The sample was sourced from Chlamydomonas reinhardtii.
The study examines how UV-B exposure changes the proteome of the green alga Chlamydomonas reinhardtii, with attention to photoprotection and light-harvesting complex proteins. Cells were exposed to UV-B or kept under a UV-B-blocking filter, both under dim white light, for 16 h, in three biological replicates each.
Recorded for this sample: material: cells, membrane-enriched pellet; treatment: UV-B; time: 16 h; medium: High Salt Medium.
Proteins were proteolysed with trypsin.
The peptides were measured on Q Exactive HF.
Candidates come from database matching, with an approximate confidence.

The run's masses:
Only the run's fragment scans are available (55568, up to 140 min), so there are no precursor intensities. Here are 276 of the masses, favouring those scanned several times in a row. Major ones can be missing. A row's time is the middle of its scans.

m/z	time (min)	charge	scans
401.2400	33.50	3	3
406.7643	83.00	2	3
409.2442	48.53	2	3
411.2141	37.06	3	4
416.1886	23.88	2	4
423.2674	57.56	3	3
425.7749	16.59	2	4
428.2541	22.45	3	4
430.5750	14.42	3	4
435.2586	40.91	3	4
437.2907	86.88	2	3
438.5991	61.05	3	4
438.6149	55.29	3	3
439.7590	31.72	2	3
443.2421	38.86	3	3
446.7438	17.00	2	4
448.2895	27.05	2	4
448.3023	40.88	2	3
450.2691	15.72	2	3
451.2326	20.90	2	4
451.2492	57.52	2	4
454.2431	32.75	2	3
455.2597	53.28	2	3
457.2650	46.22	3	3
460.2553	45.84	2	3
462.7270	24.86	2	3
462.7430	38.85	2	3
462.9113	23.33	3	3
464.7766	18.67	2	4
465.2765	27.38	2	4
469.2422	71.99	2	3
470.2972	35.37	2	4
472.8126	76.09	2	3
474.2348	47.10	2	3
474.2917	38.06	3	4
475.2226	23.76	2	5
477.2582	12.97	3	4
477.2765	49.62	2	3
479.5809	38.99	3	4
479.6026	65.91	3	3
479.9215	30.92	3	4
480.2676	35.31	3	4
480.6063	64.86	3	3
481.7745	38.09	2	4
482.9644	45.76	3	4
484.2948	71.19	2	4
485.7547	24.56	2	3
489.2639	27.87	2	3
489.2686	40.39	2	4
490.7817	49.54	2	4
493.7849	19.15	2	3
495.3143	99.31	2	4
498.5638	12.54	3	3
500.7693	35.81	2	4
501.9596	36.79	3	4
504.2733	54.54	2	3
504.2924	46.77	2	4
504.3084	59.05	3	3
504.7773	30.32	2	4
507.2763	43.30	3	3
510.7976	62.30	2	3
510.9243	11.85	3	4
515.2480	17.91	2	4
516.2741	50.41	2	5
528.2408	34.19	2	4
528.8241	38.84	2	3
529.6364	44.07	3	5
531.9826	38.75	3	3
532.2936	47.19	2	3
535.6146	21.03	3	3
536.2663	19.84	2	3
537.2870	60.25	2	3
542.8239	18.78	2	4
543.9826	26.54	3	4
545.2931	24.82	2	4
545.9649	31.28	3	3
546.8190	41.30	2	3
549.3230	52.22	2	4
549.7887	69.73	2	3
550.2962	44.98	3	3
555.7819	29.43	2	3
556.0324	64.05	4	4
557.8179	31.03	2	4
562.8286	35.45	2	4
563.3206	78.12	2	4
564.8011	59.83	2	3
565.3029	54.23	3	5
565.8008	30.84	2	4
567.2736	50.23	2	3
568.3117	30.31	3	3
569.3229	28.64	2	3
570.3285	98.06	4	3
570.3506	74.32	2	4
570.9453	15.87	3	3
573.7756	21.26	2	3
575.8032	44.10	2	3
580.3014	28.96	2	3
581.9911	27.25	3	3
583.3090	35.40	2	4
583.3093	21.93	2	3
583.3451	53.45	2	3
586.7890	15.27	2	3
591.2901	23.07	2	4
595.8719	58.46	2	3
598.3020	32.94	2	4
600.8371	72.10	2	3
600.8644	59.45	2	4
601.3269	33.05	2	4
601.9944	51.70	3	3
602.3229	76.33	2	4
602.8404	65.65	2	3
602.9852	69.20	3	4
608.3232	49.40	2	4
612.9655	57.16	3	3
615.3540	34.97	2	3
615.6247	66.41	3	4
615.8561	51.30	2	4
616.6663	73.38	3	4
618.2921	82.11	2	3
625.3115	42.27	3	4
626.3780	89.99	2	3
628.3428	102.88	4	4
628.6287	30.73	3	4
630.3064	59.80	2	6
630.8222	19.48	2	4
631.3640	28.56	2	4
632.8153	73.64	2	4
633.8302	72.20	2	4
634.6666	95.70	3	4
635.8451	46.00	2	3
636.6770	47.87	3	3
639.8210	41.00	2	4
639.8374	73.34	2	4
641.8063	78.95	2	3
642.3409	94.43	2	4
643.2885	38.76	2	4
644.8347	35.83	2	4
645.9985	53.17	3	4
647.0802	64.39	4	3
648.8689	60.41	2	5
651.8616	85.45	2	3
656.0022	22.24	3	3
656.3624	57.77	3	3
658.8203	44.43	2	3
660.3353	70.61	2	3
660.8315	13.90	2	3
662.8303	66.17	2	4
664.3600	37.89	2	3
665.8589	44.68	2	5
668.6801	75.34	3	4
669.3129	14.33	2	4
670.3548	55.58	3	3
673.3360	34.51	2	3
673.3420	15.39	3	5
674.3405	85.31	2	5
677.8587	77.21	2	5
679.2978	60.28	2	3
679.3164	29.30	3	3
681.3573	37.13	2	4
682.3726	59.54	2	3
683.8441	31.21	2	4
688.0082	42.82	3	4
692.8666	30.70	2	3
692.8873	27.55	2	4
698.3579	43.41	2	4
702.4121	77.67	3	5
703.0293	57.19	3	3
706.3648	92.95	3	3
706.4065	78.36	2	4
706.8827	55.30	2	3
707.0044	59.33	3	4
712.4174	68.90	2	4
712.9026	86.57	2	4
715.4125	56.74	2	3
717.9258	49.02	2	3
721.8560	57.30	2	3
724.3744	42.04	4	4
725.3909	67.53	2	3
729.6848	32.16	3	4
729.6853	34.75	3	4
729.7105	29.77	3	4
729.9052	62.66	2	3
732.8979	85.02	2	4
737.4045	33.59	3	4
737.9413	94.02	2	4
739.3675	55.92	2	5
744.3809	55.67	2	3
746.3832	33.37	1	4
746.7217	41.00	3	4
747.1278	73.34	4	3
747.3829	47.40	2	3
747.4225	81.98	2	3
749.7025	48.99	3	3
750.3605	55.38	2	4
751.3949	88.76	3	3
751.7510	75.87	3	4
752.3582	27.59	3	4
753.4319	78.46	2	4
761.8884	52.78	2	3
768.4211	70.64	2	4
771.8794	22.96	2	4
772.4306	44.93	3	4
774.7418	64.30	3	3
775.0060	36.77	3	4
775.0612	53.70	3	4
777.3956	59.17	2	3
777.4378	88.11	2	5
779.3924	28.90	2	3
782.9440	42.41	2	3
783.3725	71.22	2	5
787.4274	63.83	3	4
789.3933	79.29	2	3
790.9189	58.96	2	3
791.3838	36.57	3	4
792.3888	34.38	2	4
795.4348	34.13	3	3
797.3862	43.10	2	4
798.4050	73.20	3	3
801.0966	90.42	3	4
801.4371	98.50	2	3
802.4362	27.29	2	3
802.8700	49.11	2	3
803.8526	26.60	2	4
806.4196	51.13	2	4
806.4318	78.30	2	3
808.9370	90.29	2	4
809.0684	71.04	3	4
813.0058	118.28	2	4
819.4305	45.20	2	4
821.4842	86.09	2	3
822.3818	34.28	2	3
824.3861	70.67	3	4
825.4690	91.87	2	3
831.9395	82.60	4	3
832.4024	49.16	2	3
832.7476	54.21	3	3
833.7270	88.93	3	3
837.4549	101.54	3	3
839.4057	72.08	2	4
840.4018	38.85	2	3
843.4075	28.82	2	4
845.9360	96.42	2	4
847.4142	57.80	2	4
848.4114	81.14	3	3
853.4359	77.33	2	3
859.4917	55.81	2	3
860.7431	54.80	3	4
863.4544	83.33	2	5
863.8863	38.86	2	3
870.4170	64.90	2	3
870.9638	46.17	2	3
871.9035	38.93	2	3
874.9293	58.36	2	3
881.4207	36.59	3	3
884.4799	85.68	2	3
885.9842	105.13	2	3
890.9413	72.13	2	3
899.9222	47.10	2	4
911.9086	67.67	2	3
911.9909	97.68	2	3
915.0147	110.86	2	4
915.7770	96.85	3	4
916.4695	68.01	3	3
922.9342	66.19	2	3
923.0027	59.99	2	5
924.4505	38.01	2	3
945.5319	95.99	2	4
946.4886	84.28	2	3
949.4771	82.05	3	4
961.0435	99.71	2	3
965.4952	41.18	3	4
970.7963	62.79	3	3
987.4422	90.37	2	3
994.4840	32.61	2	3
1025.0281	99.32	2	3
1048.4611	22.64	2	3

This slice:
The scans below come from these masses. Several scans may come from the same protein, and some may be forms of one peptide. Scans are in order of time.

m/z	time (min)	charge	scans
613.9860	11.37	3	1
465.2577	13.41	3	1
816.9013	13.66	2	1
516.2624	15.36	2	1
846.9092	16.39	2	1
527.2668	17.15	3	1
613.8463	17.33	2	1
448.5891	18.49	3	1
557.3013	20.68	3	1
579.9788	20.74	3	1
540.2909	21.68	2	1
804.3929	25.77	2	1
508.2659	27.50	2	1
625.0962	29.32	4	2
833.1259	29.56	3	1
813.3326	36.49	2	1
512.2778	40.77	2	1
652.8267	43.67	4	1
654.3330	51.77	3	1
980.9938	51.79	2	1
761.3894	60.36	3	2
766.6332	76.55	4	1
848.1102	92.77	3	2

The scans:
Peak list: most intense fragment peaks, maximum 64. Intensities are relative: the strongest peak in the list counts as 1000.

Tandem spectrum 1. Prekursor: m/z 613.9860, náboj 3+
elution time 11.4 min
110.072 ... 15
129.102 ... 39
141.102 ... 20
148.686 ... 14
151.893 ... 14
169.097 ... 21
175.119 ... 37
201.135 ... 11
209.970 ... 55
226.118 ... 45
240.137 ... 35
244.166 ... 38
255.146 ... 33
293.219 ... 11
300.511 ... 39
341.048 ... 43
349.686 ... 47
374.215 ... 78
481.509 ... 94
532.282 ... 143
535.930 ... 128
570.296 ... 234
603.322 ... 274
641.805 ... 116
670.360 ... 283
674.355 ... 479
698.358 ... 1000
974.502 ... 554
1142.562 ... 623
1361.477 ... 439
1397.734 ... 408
Fragment matches: 175.12 y1 +R; 374.22 y4 +GAA; 532.28 y6 +SA; 603.32 y7 +A; 674.36 y8 +A; 974.50 y12; 570.30 b6; 698.36 b7 +Q; 349.69 b7^2; 670.36 a7; 141.10 internal PA-28; 169.10 internal PA; 226.12 internal QP
Putative peptide: RTGSPAQPAGGSVAASAGAAR (0.90)
Protein: MI domain-containing protein (CHLRE_17g696250v5, A0A2K3CNL9)

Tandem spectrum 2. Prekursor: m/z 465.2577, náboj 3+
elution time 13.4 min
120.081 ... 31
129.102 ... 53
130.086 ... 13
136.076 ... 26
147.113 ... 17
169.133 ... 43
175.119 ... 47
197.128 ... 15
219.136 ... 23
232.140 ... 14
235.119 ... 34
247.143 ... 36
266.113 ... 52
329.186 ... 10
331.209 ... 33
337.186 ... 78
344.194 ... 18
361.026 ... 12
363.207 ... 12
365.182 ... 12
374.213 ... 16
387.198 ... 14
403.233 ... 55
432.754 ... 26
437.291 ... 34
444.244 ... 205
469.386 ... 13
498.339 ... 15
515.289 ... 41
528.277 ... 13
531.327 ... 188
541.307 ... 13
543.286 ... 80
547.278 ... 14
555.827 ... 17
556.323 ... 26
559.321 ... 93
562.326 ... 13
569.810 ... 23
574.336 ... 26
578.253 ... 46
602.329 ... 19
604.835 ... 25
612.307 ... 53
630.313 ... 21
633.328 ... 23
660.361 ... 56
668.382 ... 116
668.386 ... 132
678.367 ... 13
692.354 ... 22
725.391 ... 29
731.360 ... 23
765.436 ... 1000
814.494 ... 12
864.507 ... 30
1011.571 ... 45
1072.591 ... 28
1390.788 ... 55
Fragment matches: 175.12 y1 +R; 403.23 y3 +VE; 531.33 y4 +K; 668.38 y5 +H; 765.44 y6 +P; 864.51 y7 +V; 432.75 y7^2; 1011.57 y8 +F; 555.83 y9^2 +V; 374.21 y6-18^2; 266.11 b3-18; 365.18 b4-18; 1072.59 b10-18; 169.13 internal PV-28; 197.13 internal PV; 235.12 internal PH; 247.14 internal VF; 344.19 internal PVF; 120.08 F immonium
Putative peptide: EGPVFVPHKVER (0.99)
Protein: MI domain-containing protein (CHLRE_17g696250v5, A0A2K3CNL9)
Further peaks fit a co-eluting peptide: RTEGVSTTDIVGR (3+), giving 232.14 y2; 331.21 y3; 387.20 b3; 543.29 b5; 559.32 y5

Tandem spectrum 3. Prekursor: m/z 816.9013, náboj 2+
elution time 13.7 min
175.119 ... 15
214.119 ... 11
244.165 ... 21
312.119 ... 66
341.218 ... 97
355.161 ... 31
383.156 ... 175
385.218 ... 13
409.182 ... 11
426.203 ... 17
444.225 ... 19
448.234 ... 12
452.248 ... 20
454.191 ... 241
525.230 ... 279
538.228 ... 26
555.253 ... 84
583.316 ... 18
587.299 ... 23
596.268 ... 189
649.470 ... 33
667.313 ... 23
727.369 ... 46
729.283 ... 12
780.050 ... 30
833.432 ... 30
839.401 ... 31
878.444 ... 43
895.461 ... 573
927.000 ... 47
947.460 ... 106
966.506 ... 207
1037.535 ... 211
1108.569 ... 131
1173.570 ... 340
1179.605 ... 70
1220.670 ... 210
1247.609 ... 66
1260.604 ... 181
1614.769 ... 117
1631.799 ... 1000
Fragment matches: 244.17 y2 +PK; 341.22 y3 +P; 583.32 y5 +NQ; 727.37 y7 +GS; 895.46 y9 +PA; 448.23 y9^2; 966.51 y10 +A; 1037.54 y11 +A; 1108.57 y12 +A; 1179.61 y13 +A; 312.12 b3 +(-17.03)-QEA; 383.16 b4 +A; 454.19 b5 +A; 525.23 b6 +A; 596.27 b7 +A; 452.25 y4-17; 878.44 y9-17; 355.16 a4; 214.12 internal AAA; 555.25 internal PAGSNQ
Putative peptide: (-17.03)-QEAAAAAAAPAGSNQPPK (0.99)
Protein: MI domain-containing protein (CHLRE_17g696250v5, A0A2K3CNL9)

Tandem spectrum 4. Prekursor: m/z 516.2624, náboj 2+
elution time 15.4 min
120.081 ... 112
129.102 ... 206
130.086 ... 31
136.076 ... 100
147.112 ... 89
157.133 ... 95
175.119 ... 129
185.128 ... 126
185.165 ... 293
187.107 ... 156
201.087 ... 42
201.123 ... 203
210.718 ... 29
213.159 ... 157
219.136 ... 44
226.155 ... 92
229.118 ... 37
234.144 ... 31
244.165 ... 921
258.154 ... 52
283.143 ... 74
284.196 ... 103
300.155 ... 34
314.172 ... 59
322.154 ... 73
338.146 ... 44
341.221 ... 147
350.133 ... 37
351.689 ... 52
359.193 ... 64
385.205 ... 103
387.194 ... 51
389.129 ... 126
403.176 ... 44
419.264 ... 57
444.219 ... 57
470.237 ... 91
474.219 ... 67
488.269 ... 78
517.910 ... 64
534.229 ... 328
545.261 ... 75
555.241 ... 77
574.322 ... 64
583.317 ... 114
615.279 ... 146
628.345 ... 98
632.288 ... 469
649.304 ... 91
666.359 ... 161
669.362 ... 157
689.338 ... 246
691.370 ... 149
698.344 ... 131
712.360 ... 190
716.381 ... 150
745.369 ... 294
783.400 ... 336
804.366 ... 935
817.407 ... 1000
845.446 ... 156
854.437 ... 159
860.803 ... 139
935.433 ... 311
Fragment matches: 175.12 y1 +R; 322.15 y2 +M(+15.99); 534.23 y4 +PD; 185.13 b2 +LA; 385.21 b4 +AE; 258.15 y2-64; 470.24 y4-64; 583.32 y5-64; 712.36 y6-64; 783.40 y7-64; 854.44 y8-64; 157.13 a2
Putative peptide: LAAEIPDM(+15.99)R (0.90)
Protein: Letm1 RBD domain-containing protein (CHLRE_12g538700v5, A8IVB2)
Further peaks fit a co-eluting peptide: VIAISADDPK (2+), giving 147.11 y1; 213.16 b2; 244.17 y2; 284.20 b3; 359.19 y3; 474.22 y4; 632.29 y6; 745.37 y7

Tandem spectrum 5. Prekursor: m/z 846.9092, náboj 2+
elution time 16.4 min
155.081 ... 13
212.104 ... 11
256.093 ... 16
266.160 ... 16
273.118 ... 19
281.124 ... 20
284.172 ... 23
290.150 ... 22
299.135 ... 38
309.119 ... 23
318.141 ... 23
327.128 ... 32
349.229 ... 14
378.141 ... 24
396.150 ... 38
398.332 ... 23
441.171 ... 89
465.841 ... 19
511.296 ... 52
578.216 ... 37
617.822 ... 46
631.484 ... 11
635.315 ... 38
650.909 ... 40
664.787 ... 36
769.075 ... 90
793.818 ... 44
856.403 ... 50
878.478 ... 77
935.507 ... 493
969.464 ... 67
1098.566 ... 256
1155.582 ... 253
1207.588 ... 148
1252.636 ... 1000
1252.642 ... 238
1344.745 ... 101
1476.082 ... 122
Fragment matches: 284.17 y2 +HK; 511.30 y4 +NL; 878.48 y9; 935.51 y10 +G; 1098.57 y11 +Y; 1155.58 y12 +G; 1252.64 y13 +P; 256.09 b3 +(-17.03)-QGS; 327.13 b4 +A; 441.17 b5 +N; 266.16 y2-18; 309.12 b4-18; 578.22 b7-17; 299.14 a4; 155.08 internal PG; 212.10 internal NP; 273.12 internal SAN; 318.14 internal PGY
Putative peptide: (-17.03)-QGSANPGYGGGGPVNLHK (0.99)
Protein: MI domain-containing protein (CHLRE_17g696250v5, A0A2K3CNL9)

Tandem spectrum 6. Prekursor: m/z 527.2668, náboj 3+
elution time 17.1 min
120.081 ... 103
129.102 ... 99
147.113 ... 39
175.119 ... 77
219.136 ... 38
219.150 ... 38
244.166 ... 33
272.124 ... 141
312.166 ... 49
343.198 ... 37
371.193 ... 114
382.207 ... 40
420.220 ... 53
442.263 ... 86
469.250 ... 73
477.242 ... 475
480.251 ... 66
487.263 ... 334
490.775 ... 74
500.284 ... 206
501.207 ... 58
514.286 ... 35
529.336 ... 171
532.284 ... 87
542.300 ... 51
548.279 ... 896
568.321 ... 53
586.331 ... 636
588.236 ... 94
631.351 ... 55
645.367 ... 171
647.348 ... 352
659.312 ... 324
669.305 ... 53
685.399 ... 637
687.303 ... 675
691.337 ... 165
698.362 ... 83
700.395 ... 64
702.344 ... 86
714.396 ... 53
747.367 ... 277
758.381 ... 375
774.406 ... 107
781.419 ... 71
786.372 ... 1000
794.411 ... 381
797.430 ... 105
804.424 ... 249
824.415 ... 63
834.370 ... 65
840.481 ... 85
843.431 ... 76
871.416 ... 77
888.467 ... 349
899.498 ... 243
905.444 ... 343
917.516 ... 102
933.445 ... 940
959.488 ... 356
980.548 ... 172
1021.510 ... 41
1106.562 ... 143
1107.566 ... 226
Fragment matches: 175.12 y1 +R; 420.22 y4 +STG; 477.24 y5 +G; 548.28 y6 +A; 647.35 y7 +V; 794.41 y8 +F; 501.21 b5; 588.24 b6 +S; 687.30 b7 +V; 786.37 b8 +V; 933.45 b9 +F; 659.31 a7; 758.38 a8; 905.44 a9; 120.08 F immonium
Putative peptide: GGRDDSVVFVAGSTGR (0.99)
Protein: NAD(P)-binding domain-containing protein (CHLRE_06g269050v5, A0A2K3DN68)

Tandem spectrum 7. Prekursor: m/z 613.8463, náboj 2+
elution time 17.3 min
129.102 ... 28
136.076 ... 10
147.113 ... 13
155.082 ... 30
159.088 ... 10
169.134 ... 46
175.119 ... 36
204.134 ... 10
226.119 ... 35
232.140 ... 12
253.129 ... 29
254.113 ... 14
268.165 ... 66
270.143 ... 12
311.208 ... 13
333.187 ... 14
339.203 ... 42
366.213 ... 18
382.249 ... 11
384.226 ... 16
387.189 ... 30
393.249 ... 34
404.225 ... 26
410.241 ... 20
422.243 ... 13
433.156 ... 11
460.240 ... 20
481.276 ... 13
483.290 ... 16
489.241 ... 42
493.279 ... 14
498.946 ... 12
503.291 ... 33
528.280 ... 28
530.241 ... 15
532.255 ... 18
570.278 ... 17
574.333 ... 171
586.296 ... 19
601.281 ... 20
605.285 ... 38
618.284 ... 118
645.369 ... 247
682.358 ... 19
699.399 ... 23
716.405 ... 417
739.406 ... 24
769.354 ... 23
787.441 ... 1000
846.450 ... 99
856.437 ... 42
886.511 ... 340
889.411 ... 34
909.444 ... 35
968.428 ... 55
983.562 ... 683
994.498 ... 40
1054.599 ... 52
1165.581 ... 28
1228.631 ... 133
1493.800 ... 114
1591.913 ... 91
Fragment matches: 175.12 y1 +R; 333.19 y3 +AS; 404.23 y4 +A; 503.29 y5 +V; 574.33 y6 +A; 645.37 y7 +A; 716.41 y8 +A; 787.44 y9 +A; 886.51 y10 +V; 983.56 y11 +P; 1054.60 y12 +A; 155.08 b2-18; 226.12 b3-18; 422.24 b5-18; 493.28 b6-18; 268.17 internal APV; 270.14 internal TAP; 339.20 internal APVA; 410.24 internal PVAAA; 481.28 internal PVAAAA
Putative peptide: ATAPVAAAAVAASR (0.99)
Protein: MI domain-containing protein (CHLRE_17g696250v5, A0A2K3CNL9)

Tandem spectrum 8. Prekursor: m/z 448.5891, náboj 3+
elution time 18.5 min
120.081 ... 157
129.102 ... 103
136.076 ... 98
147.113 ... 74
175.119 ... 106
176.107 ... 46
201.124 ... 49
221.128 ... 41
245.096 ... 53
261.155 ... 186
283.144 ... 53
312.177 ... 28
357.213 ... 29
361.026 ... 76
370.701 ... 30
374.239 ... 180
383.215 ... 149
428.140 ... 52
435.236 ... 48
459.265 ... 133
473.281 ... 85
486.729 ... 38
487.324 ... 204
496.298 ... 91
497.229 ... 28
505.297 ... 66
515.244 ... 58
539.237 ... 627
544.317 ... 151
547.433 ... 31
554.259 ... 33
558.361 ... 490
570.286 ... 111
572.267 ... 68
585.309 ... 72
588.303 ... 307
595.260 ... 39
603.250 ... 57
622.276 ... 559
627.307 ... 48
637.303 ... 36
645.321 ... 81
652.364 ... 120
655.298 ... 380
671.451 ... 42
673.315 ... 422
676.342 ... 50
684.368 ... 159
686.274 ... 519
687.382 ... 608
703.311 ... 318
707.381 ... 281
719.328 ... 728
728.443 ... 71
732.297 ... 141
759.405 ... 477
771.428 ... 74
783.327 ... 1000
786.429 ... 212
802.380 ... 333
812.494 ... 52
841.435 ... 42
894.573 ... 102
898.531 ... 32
Fragment matches: 147.11 y1 +K; 261.16 y2 +N; 374.24 y3 +I; 487.32 y4 +L; 558.36 y5 +A; 671.45 y6 +I; 515.24 b5; 572.27 b6 +G; 673.32 b7 +T; 129.10 y1-18; 357.21 y3-17; 812.49 y8-17; 554.26 b6-18; 655.30 b7-18; 645.32 a7
Putative peptide: KVDGDGTIALINK (0.99)
Protein: NAD(P)-binding domain-containing protein (CHLRE_06g269050v5, A0A2K3DN68)

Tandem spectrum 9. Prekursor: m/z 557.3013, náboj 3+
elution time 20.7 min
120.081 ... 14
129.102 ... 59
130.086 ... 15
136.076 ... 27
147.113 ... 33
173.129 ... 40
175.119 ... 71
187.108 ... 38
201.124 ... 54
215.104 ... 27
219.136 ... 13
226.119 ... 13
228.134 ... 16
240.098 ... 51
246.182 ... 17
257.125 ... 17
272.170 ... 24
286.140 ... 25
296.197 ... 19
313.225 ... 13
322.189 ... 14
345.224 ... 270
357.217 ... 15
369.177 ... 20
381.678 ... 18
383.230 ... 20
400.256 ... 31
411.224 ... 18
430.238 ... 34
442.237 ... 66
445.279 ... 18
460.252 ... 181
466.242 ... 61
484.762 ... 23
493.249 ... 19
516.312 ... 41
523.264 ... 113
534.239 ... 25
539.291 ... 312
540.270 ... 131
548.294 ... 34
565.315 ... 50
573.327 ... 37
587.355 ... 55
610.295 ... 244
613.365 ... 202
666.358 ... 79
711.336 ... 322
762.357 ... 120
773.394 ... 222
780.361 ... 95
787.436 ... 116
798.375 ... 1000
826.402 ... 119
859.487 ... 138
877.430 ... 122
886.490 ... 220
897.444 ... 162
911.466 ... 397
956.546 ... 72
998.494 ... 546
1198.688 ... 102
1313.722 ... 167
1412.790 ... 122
Fragment matches: 147.11 y1 +K; 246.18 y2 +V; 445.28 y4 +AQ; 516.31 y5 +A; 587.36 y6 +A; 1198.69 y12; 1313.72 y13 +D; 1412.79 y14 +V; 129.10 y1-18; 130.09 y1-17; 357.22 y3-17; 240.10 b2-18
Putative peptide: EQVDAARAELAAAQVK (0.90)
Protein: NAD(P)-binding domain-containing protein (CHLRE_06g269050v5, A0A2K3DN68)

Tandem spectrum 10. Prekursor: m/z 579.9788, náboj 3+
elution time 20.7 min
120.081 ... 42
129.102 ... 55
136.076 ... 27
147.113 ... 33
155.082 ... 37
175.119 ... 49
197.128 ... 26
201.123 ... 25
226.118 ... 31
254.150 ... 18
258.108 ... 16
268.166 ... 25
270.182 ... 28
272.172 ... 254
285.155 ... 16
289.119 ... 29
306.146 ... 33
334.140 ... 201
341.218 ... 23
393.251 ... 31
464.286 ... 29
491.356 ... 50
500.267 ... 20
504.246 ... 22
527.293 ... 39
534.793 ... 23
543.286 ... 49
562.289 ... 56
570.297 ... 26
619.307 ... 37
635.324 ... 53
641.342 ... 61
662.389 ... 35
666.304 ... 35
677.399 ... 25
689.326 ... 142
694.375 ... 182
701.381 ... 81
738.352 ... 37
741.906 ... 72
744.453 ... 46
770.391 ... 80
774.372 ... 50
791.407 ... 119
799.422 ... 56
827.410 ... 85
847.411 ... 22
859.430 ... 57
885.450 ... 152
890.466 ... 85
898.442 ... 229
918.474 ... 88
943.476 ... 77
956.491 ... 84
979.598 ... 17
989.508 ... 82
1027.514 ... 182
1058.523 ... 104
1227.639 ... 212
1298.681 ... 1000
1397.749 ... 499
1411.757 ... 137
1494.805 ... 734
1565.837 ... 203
Compared with scan 7, the neutral mass is about 511.24 Da heavier. Shared peaks include scan 7's y1. Moved by the same mass: that scan's y8 to 1227.64 (y12 here), y9 to 1298.68 (y13 here), y10 to 1397.75 (y14 here), y11 to 1494.81 (y15 here), y12 to 1565.84 (y16 here).
Fragment matches: 175.12 y1 +R; 272.17 y2 +P; 543.29 y10^2; 1227.64 y12 +AA; 1298.68 y13 +A; 1397.75 y14 +V; 1494.81 y15 +P; 1565.84 y16 +A; 898.44 y8-17; 570.30 y11-17^2; 155.08 b2-18; 226.12 b3-18; 197.13 internal PV; 268.17 internal APV; 285.16 internal AAAA
Putative peptide: ATAPVAAAAVAASREEPR (0.90)
Protein: MI domain-containing protein (CHLRE_17g696250v5, A0A2K3CNL9)

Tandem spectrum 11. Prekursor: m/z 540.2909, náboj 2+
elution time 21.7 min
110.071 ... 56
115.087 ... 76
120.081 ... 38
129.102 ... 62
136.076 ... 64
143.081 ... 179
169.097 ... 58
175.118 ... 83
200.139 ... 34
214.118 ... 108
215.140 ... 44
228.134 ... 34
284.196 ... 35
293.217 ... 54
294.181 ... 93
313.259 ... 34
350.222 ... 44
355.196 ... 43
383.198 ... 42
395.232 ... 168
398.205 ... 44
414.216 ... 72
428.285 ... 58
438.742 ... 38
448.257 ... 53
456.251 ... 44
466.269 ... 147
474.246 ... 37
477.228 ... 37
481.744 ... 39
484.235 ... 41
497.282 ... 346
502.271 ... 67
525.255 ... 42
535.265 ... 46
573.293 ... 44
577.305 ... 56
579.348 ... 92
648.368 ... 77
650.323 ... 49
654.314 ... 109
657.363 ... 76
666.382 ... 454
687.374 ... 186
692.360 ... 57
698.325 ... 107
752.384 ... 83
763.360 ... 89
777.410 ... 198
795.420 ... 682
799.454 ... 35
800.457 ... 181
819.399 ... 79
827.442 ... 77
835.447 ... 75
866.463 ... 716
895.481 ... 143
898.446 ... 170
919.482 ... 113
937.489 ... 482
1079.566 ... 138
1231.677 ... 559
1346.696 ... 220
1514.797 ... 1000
Fragment matches: 294.18 y2 +FK; 395.23 y3 +T; 466.27 y4 +A; 579.35 y5 +L; 666.38 y6 +S; 795.42 y7 +E; 866.46 y8 +A; 937.49 y9 +A; 143.08 b2 +AA; 214.12 b3 +A; 129.10 y1-18; 448.26 y4-18; 648.37 y6-18; 777.41 y7-18; 919.48 y9-18; 115.09 a2; 1079.57 precursor; 120.08 F immonium
Putative peptide: AAAAESLATFK (0.99)
Protein: MI domain-containing protein (CHLRE_17g696250v5, A0A2K3CNL9)

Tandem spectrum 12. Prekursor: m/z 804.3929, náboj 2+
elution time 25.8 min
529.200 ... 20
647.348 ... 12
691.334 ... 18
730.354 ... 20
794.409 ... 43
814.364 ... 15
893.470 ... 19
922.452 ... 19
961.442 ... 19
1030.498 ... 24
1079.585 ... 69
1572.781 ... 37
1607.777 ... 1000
Fragment matches: 647.35 y7; 794.41 y8 +F; 893.47 y9 +V; 1079.59 y11 +SV; 529.20 b5; 814.36 b8 +SVV; 961.44 b9 +F; 1607.78 precursor
Putative peptide: (+27.99)-GGRDDSVVFVAGSTGR (0.35)
Protein: NAD(P)-binding domain-containing protein (CHLRE_06g269050v5, A0A2K3DN68), if the peptide is right

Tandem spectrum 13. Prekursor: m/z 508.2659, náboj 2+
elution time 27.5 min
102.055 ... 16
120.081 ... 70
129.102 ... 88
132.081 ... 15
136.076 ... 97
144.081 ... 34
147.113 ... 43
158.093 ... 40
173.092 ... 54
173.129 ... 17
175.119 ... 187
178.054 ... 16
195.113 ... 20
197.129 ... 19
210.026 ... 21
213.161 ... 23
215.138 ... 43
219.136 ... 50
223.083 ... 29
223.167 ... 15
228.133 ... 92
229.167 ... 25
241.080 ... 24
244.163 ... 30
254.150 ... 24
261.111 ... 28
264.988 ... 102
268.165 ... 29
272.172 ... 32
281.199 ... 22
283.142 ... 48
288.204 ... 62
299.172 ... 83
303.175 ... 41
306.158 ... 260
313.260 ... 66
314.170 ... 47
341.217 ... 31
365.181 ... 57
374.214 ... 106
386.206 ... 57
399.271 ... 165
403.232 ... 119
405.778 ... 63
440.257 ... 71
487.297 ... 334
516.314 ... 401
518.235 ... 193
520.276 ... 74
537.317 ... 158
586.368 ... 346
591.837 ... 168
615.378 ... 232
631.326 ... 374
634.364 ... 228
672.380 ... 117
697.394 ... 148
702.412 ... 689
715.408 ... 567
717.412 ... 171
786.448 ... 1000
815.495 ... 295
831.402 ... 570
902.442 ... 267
Against scan 4, this peptide measures about 15.99 Da lighter. Recurring here: that scan's y1. Shifted by that mass: that scan's y2 to 306.16, y4 to 518.24.
Fragment matches: 175.12 y1 +R; 306.16 y2 +M; 518.24 y4 +PD; 631.33 y5 +I; 831.40 y7 +AE; 902.44 y8 +A; 158.09 y1-17; 314.17 internal AEI; 102.06 E immonium
Putative peptide: LAAEIPDMR (0.98)
Protein: Letm1 RBD domain-containing protein (CHLRE_12g538700v5, A8IVB2)
Further peaks fit a co-eluting peptide: NLAEVIAAGR (2+), giving 228.13 b2; 299.17 b3; 303.18 y3; 374.21 y4; 487.30 y5; 586.37 y6; 715.41 y7; 786.45 y8

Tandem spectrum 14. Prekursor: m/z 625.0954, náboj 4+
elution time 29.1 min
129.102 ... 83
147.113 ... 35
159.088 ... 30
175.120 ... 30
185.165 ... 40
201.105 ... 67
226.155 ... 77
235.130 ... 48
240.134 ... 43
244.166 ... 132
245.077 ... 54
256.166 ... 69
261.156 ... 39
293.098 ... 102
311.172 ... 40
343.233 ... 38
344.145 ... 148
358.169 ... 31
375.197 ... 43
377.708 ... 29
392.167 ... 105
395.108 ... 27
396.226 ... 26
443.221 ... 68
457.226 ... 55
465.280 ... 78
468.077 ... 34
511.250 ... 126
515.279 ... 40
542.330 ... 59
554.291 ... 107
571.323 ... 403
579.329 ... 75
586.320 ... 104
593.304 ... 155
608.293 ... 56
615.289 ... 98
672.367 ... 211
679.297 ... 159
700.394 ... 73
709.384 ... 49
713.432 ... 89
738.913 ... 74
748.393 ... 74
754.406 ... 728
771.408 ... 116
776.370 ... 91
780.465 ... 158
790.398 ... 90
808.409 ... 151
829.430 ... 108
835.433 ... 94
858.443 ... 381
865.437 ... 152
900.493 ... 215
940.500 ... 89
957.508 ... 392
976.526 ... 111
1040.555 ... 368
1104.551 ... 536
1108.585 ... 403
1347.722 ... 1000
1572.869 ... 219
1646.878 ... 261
Fragment matches: 147.11 y1 +K; 244.17 y2 +P; 515.28 y5 +AAE; 586.32 y6 +A; 754.41 y8 +PA; 377.71 y8^2; 1108.59 y11 +PEK; 1347.72 y14 +PAA; 1572.87 y16 +PK; 900.49 y18^2 +LN; 256.17 b3 +AAI; 129.10 y1-18; 226.16 y2-18; 835.43 y17-17^2; 240.13 internal PAA; 311.17 internal PAAA; 344.15 internal VDE; 457.23 internal IVDE; 465.28 internal PKPAA; 511.25 internal PAAAAE
Putative peptide: AAIVDEVLNPKPAAPEKPAAAAEPK (0.90)
Protein: NAD(P)-binding domain-containing protein (CHLRE_06g269050v5, A0A2K3DN68)

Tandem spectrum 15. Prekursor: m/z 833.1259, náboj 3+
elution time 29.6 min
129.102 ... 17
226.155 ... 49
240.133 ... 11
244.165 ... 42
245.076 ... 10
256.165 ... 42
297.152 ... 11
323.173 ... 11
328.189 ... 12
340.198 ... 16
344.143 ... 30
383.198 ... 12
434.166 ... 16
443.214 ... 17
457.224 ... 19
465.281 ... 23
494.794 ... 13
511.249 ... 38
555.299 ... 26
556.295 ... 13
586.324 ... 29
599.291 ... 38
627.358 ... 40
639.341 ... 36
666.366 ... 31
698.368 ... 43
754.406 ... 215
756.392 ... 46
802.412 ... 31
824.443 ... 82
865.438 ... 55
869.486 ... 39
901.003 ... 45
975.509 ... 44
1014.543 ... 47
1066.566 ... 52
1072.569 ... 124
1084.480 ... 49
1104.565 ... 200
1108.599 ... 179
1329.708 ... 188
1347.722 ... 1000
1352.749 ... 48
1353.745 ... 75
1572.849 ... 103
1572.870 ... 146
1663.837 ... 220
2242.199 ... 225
Same neutral mass as scan 14, in a different charge state and at about the same time. Recurring here: scan 14's b3, y2, y8, y11, y14 and y16.
Fragment matches: 244.17 y2 +PK; 754.41 y8; 1108.60 y11 +PEK; 1347.72 y14 +PAA; 1572.87 y16 +PK; 2242.20 y22; 256.17 b3 +AAI; 698.37 b7; 129.10 y1-18; 226.16 y2-18; 639.34 y7-18; 1329.71 y14-18; 240.13 internal PAA; 245.08 internal DE; 340.20 internal NPK; 344.14 internal VDE; 443.21 internal VDEV; 457.22 internal IVDE; 465.28 internal PKPAA; 511.25 internal PAAAAE
Putative peptide: AAIVDEVLNPKPAAPEKPAAAAEPK (0.90)
Protein: NAD(P)-binding domain-containing protein (CHLRE_06g269050v5, A0A2K3DN68)

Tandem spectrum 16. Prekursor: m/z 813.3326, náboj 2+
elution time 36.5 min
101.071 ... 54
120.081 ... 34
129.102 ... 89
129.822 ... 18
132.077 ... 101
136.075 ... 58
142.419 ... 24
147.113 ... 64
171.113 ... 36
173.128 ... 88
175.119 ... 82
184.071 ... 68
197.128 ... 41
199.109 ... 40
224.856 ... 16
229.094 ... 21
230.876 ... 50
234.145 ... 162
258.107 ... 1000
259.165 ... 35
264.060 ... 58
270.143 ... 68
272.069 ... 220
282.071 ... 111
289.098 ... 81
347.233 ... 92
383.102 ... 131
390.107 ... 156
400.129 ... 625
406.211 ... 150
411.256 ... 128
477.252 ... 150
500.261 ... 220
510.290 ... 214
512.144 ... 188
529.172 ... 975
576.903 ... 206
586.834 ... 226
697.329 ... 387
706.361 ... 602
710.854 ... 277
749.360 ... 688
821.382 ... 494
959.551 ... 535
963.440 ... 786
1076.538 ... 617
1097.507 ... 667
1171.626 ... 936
Fragment matches: 147.11 y1 +K; 406.21 y3 +MQ; 477.25 y4 +A; 706.36 y7 +GTA; 821.38 y8 +D; 1097.51 y10 +FE; 289.10 b2 +C(+57.02)Q; 400.13 b3 +Q(-17.03); 529.17 b4 +E; 129.10 y1-18; 272.07 b2-17; 383.10 b3-17; 512.14 b4-17; 101.07 Q immonium; 120.08 F immonium
Putative peptide: C(+57.02)QQ(-17.03)EFEDGTAAMQK (0.65); or C(+57.02)Q(-17.03)QEFEDGTAAMQK (0.10)
Protein: MI domain-containing protein (CHLRE_17g696250v5, A0A2K3CNL9), if the peptide is right

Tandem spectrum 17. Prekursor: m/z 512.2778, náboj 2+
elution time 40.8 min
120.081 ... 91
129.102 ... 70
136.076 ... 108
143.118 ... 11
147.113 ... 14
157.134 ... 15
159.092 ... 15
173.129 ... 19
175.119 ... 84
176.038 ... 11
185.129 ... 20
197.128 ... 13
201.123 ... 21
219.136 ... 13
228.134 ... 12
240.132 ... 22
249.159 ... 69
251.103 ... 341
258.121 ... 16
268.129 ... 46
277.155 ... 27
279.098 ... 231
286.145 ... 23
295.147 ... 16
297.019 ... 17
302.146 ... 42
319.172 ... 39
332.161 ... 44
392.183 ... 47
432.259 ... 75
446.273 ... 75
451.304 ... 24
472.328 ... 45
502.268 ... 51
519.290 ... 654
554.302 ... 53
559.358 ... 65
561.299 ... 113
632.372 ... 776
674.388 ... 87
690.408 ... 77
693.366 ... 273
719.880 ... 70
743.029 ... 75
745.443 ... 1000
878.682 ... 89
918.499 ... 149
Fragment matches: 175.12 y1 +R; 319.17 y3 +GS; 432.26 y4 +I; 519.29 y5 +S; 632.37 y6 +L; 279.10 b2 +DY; 392.18 b3 +L; 302.15 y3-17; 502.27 y5-17; 251.10 a2; 173.13 internal LS-28; 201.12 internal LS; 249.16 internal YL-28; 277.16 internal YL; 136.08 Y immonium
Putative peptide: DYLLSIGSR (0.99)
Protein: MI domain-containing protein (CHLRE_17g696250v5, A0A2K3CNL9)

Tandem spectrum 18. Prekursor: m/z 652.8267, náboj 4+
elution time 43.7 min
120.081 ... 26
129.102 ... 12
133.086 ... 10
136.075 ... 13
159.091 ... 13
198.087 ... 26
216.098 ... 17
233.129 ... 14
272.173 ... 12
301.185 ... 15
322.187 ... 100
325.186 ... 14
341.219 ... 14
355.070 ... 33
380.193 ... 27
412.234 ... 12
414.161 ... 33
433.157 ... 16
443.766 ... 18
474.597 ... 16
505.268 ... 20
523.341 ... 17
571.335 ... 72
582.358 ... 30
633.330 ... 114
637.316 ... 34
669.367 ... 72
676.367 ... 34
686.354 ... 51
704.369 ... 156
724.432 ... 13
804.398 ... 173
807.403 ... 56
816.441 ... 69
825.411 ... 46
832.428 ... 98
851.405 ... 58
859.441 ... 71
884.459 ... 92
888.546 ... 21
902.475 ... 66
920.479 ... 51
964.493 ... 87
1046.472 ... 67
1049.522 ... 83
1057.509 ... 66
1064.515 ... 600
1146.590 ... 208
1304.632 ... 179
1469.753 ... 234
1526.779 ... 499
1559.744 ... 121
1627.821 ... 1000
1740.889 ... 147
Fragment matches: 322.19 y2 +FR; 633.33 y5 +PVD; 380.19 b3 +EIH; 704.37 b6 +PNL; 902.48 b8 +PT; 1049.52 b9 +F; 1146.59 b10 +P; 1559.74 b14; 1057.51 y19-18^2; 686.35 b6-18; 884.46 b8-18; 1304.63 precursor^2; 325.19 internal PNL; 414.16 internal PSND; 120.08 F immonium
Putative peptide: EIHPNLPTFPSNDPSSNKPVDFR (0.90)
Protein: MI domain-containing protein (CHLRE_17g696250v5, A0A2K3CNL9)

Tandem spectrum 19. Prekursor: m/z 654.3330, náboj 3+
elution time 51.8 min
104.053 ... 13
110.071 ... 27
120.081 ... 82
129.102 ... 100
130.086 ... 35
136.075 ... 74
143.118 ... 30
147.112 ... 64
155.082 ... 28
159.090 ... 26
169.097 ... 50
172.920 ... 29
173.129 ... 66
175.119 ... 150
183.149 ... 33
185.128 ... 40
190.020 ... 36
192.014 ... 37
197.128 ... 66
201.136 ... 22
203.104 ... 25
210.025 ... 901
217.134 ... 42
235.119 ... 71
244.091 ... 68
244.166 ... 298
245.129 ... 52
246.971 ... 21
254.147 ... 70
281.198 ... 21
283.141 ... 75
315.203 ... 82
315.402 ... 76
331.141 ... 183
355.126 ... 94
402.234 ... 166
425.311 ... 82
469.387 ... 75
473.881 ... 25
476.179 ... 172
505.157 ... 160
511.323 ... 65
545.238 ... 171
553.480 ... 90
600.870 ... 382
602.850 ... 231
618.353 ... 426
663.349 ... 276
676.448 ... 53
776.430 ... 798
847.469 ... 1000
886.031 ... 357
Fragment matches: 147.11 y1 +K; 244.17 y2 +P; 315.20 y3 +A; 402.23 y4 +S; 663.35 y6 +NF; 776.43 y7 +L; 847.47 y8 +A; 129.10 y1-18; 130.09 y1-17; 331.14 internal VC(+57.02)A; 120.08 F immonium
Putative peptide: IVC(+57.02)AVGAAEDQALNFSAPK (0.90)
Protein: NAD(P)-binding domain-containing protein (CHLRE_06g269050v5, A0A2K3DN68)

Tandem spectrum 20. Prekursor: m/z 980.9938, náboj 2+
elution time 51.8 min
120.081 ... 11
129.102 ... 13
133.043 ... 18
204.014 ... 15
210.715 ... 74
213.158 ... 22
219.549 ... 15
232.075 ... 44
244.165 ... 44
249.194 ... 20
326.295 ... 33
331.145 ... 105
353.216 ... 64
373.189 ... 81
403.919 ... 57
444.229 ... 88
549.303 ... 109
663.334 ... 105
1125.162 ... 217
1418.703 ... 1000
Fragment matches: 244.17 y2 +PK; 549.30 y5 +FSA; 663.33 y6 +N; 1418.70 y14; 213.16 b2 +IV; 373.19 b3 +C(+57.02); 444.23 b4 +A; 129.10 y1-18; 232.08 internal C(+57.02)A; 331.15 internal VC(+57.02)A; 120.08 F immonium; 133.04 C(cam) immonium
Putative peptide: IVC(+57.02)AVGAAEDQALNFSAPK (0.90)
Protein: NAD(P)-binding domain-containing protein (CHLRE_06g269050v5, A0A2K3DN68)

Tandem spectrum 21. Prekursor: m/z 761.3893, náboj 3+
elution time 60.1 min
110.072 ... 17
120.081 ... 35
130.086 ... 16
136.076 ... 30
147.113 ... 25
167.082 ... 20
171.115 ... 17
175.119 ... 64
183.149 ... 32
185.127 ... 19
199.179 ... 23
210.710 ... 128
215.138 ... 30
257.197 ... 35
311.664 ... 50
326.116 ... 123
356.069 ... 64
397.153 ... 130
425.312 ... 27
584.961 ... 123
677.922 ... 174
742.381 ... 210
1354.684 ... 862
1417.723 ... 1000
Fragment matches: no assignments
Putative peptide: not identified

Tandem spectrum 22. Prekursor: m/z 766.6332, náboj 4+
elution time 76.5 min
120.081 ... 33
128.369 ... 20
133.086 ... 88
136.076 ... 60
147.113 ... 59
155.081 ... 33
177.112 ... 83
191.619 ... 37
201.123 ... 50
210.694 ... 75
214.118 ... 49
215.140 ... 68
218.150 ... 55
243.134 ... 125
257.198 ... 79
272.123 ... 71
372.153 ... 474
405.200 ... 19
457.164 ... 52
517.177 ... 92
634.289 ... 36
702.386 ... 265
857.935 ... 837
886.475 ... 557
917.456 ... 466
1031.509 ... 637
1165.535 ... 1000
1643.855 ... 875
Fragment matches: 147.11 y1 +K; 218.15 y2 +A; 702.39 y8; 1031.51 y11 +EAE; 1643.86 y18; 857.94 y19^2 +A; 1165.54 b11; 917.46 b19^2; 201.12 y2-17; 155.08 internal GP; 214.12 internal AAA; 215.14 internal EI-28; 243.13 internal EI; 272.12 internal AAE
Putative peptide: KPEPAGPTEEEIAAAEAAAKAEAEAAEAAAAK (0.90)
Protein: NAD(P)-binding domain-containing protein (CHLRE_06g269050v5, A0A2K3DN68)

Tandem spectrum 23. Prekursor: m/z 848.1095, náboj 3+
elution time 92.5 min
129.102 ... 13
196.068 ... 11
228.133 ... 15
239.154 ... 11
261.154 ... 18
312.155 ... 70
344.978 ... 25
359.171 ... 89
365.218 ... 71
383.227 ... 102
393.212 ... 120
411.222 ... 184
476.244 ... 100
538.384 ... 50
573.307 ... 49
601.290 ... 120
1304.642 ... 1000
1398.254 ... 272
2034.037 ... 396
Fragment matches: 261.15 y2 +NK; 476.24 y5 +GSA; 1304.64 y13; 312.16 b3 +(-17.03)-QVT; 411.22 b4 +V; 129.10 y1-18; 393.21 b4-18; 383.23 a4; 228.13 internal NL; 359.17 internal PFN
Putative peptide: (-17.03)-QVTVVPFNLEKPAEFEAAIGSANK (0.60)
Protein: NAD(P)-binding domain-containing protein (CHLRE_06g269050v5, A0A2K3DN68), if the peptide is right

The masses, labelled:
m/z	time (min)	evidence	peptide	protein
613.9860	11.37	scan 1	RTGSPAQPAGGSVAASAGAAR	MI domain-containing protein (A0A2K3CNL9)
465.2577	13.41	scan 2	EGPVFVPHKVER	MI domain-containing protein (A0A2K3CNL9)
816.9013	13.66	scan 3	(-17.03)-QEAAAAAAAPAGSNQPPK	MI domain-containing protein (A0A2K3CNL9)
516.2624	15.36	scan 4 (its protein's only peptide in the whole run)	LAAEIPDM(+15.99)R	Letm1 RBD domain-containing protein (A8IVB2) (rests on one peptide)
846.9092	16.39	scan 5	(-17.03)-QGSANPGYGGGGPVNLHK	MI domain-containing protein (A0A2K3CNL9)
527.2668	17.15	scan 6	GGRDDSVVFVAGSTGR	NAD(P)-binding domain-containing protein (A0A2K3DN68)
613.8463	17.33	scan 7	ATAPVAAAAVAASR	MI domain-containing protein (A0A2K3CNL9)
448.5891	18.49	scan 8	KVDGDGTIALINK	NAD(P)-binding domain-containing protein (A0A2K3DN68)
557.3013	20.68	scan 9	EQVDAARAELAAAQVK	NAD(P)-binding domain-containing protein (A0A2K3DN68)
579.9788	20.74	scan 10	ATAPVAAAAVAASREEPR	MI domain-containing protein (A0A2K3CNL9)
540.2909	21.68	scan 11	AAAAESLATFK	MI domain-containing protein (A0A2K3CNL9)
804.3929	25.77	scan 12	(+27.99)-GGRDDSVVFVAGSTGR (only a guess)	NAD(P)-binding domain-containing protein (A0A2K3DN68), if the peptide is right
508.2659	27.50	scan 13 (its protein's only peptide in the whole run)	LAAEIPDMR	Letm1 RBD domain-containing protein (A8IVB2) (rests on one peptide)
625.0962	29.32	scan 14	AAIVDEVLNPKPAAPEKPAAAAEPK	NAD(P)-binding domain-containing protein (A0A2K3DN68)
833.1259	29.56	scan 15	AAIVDEVLNPKPAAPEKPAAAAEPK	NAD(P)-binding domain-containing protein (A0A2K3DN68)
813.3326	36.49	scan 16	C(+57.02)QQ(-17.03)EFEDGTAAMQK (uncertain)	MI domain-containing protein (A0A2K3CNL9), if the peptide is right
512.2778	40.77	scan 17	DYLLSIGSR	MI domain-containing protein (A0A2K3CNL9)
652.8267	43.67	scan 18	EIHPNLPTFPSNDPSSNKPVDFR	MI domain-containing protein (A0A2K3CNL9)
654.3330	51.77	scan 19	IVC(+57.02)AVGAAEDQALNFSAPK	NAD(P)-binding domain-containing protein (A0A2K3DN68)
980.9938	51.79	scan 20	IVC(+57.02)AVGAAEDQALNFSAPK	NAD(P)-binding domain-containing protein (A0A2K3DN68)
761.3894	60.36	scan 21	unknown	-
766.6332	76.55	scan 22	KPEPAGPTEEEIAAAEAAAKAEAEAAEAAAAK	NAD(P)-binding domain-containing protein (A0A2K3DN68)
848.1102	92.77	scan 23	(-17.03)-QVTVVPFNLEKPAEFEAAIGSANK (uncertain)	NAD(P)-binding domain-containing protein (A0A2K3DN68), if the peptide is right

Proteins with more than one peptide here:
- Scans 1, 2, 3, 5, 7, 10, 11, 17 and 18: 9 peptides of MI domain-containing protein (CHLRE_17g696250v5, A0A2K3CNL9). These scans cover residues 81-98, 178-189, 945-953, 1078-1095, 1176-1198, 1505-1525, 1534-1551 and 1584-1594 of its 1774 residues. Scan 16 may belong here too.
- Scans 6, 8, 9, 14, 15, 19, 20 and 22: 6 peptides of NAD(P)-binding domain-containing protein (CHLRE_06g269050v5, A0A2K3DN68). These scans cover residues 90-105, 175-206, 349-364, 454-478 and 491-522 of its 898 residues. Scans 12 and 23 may belong here too.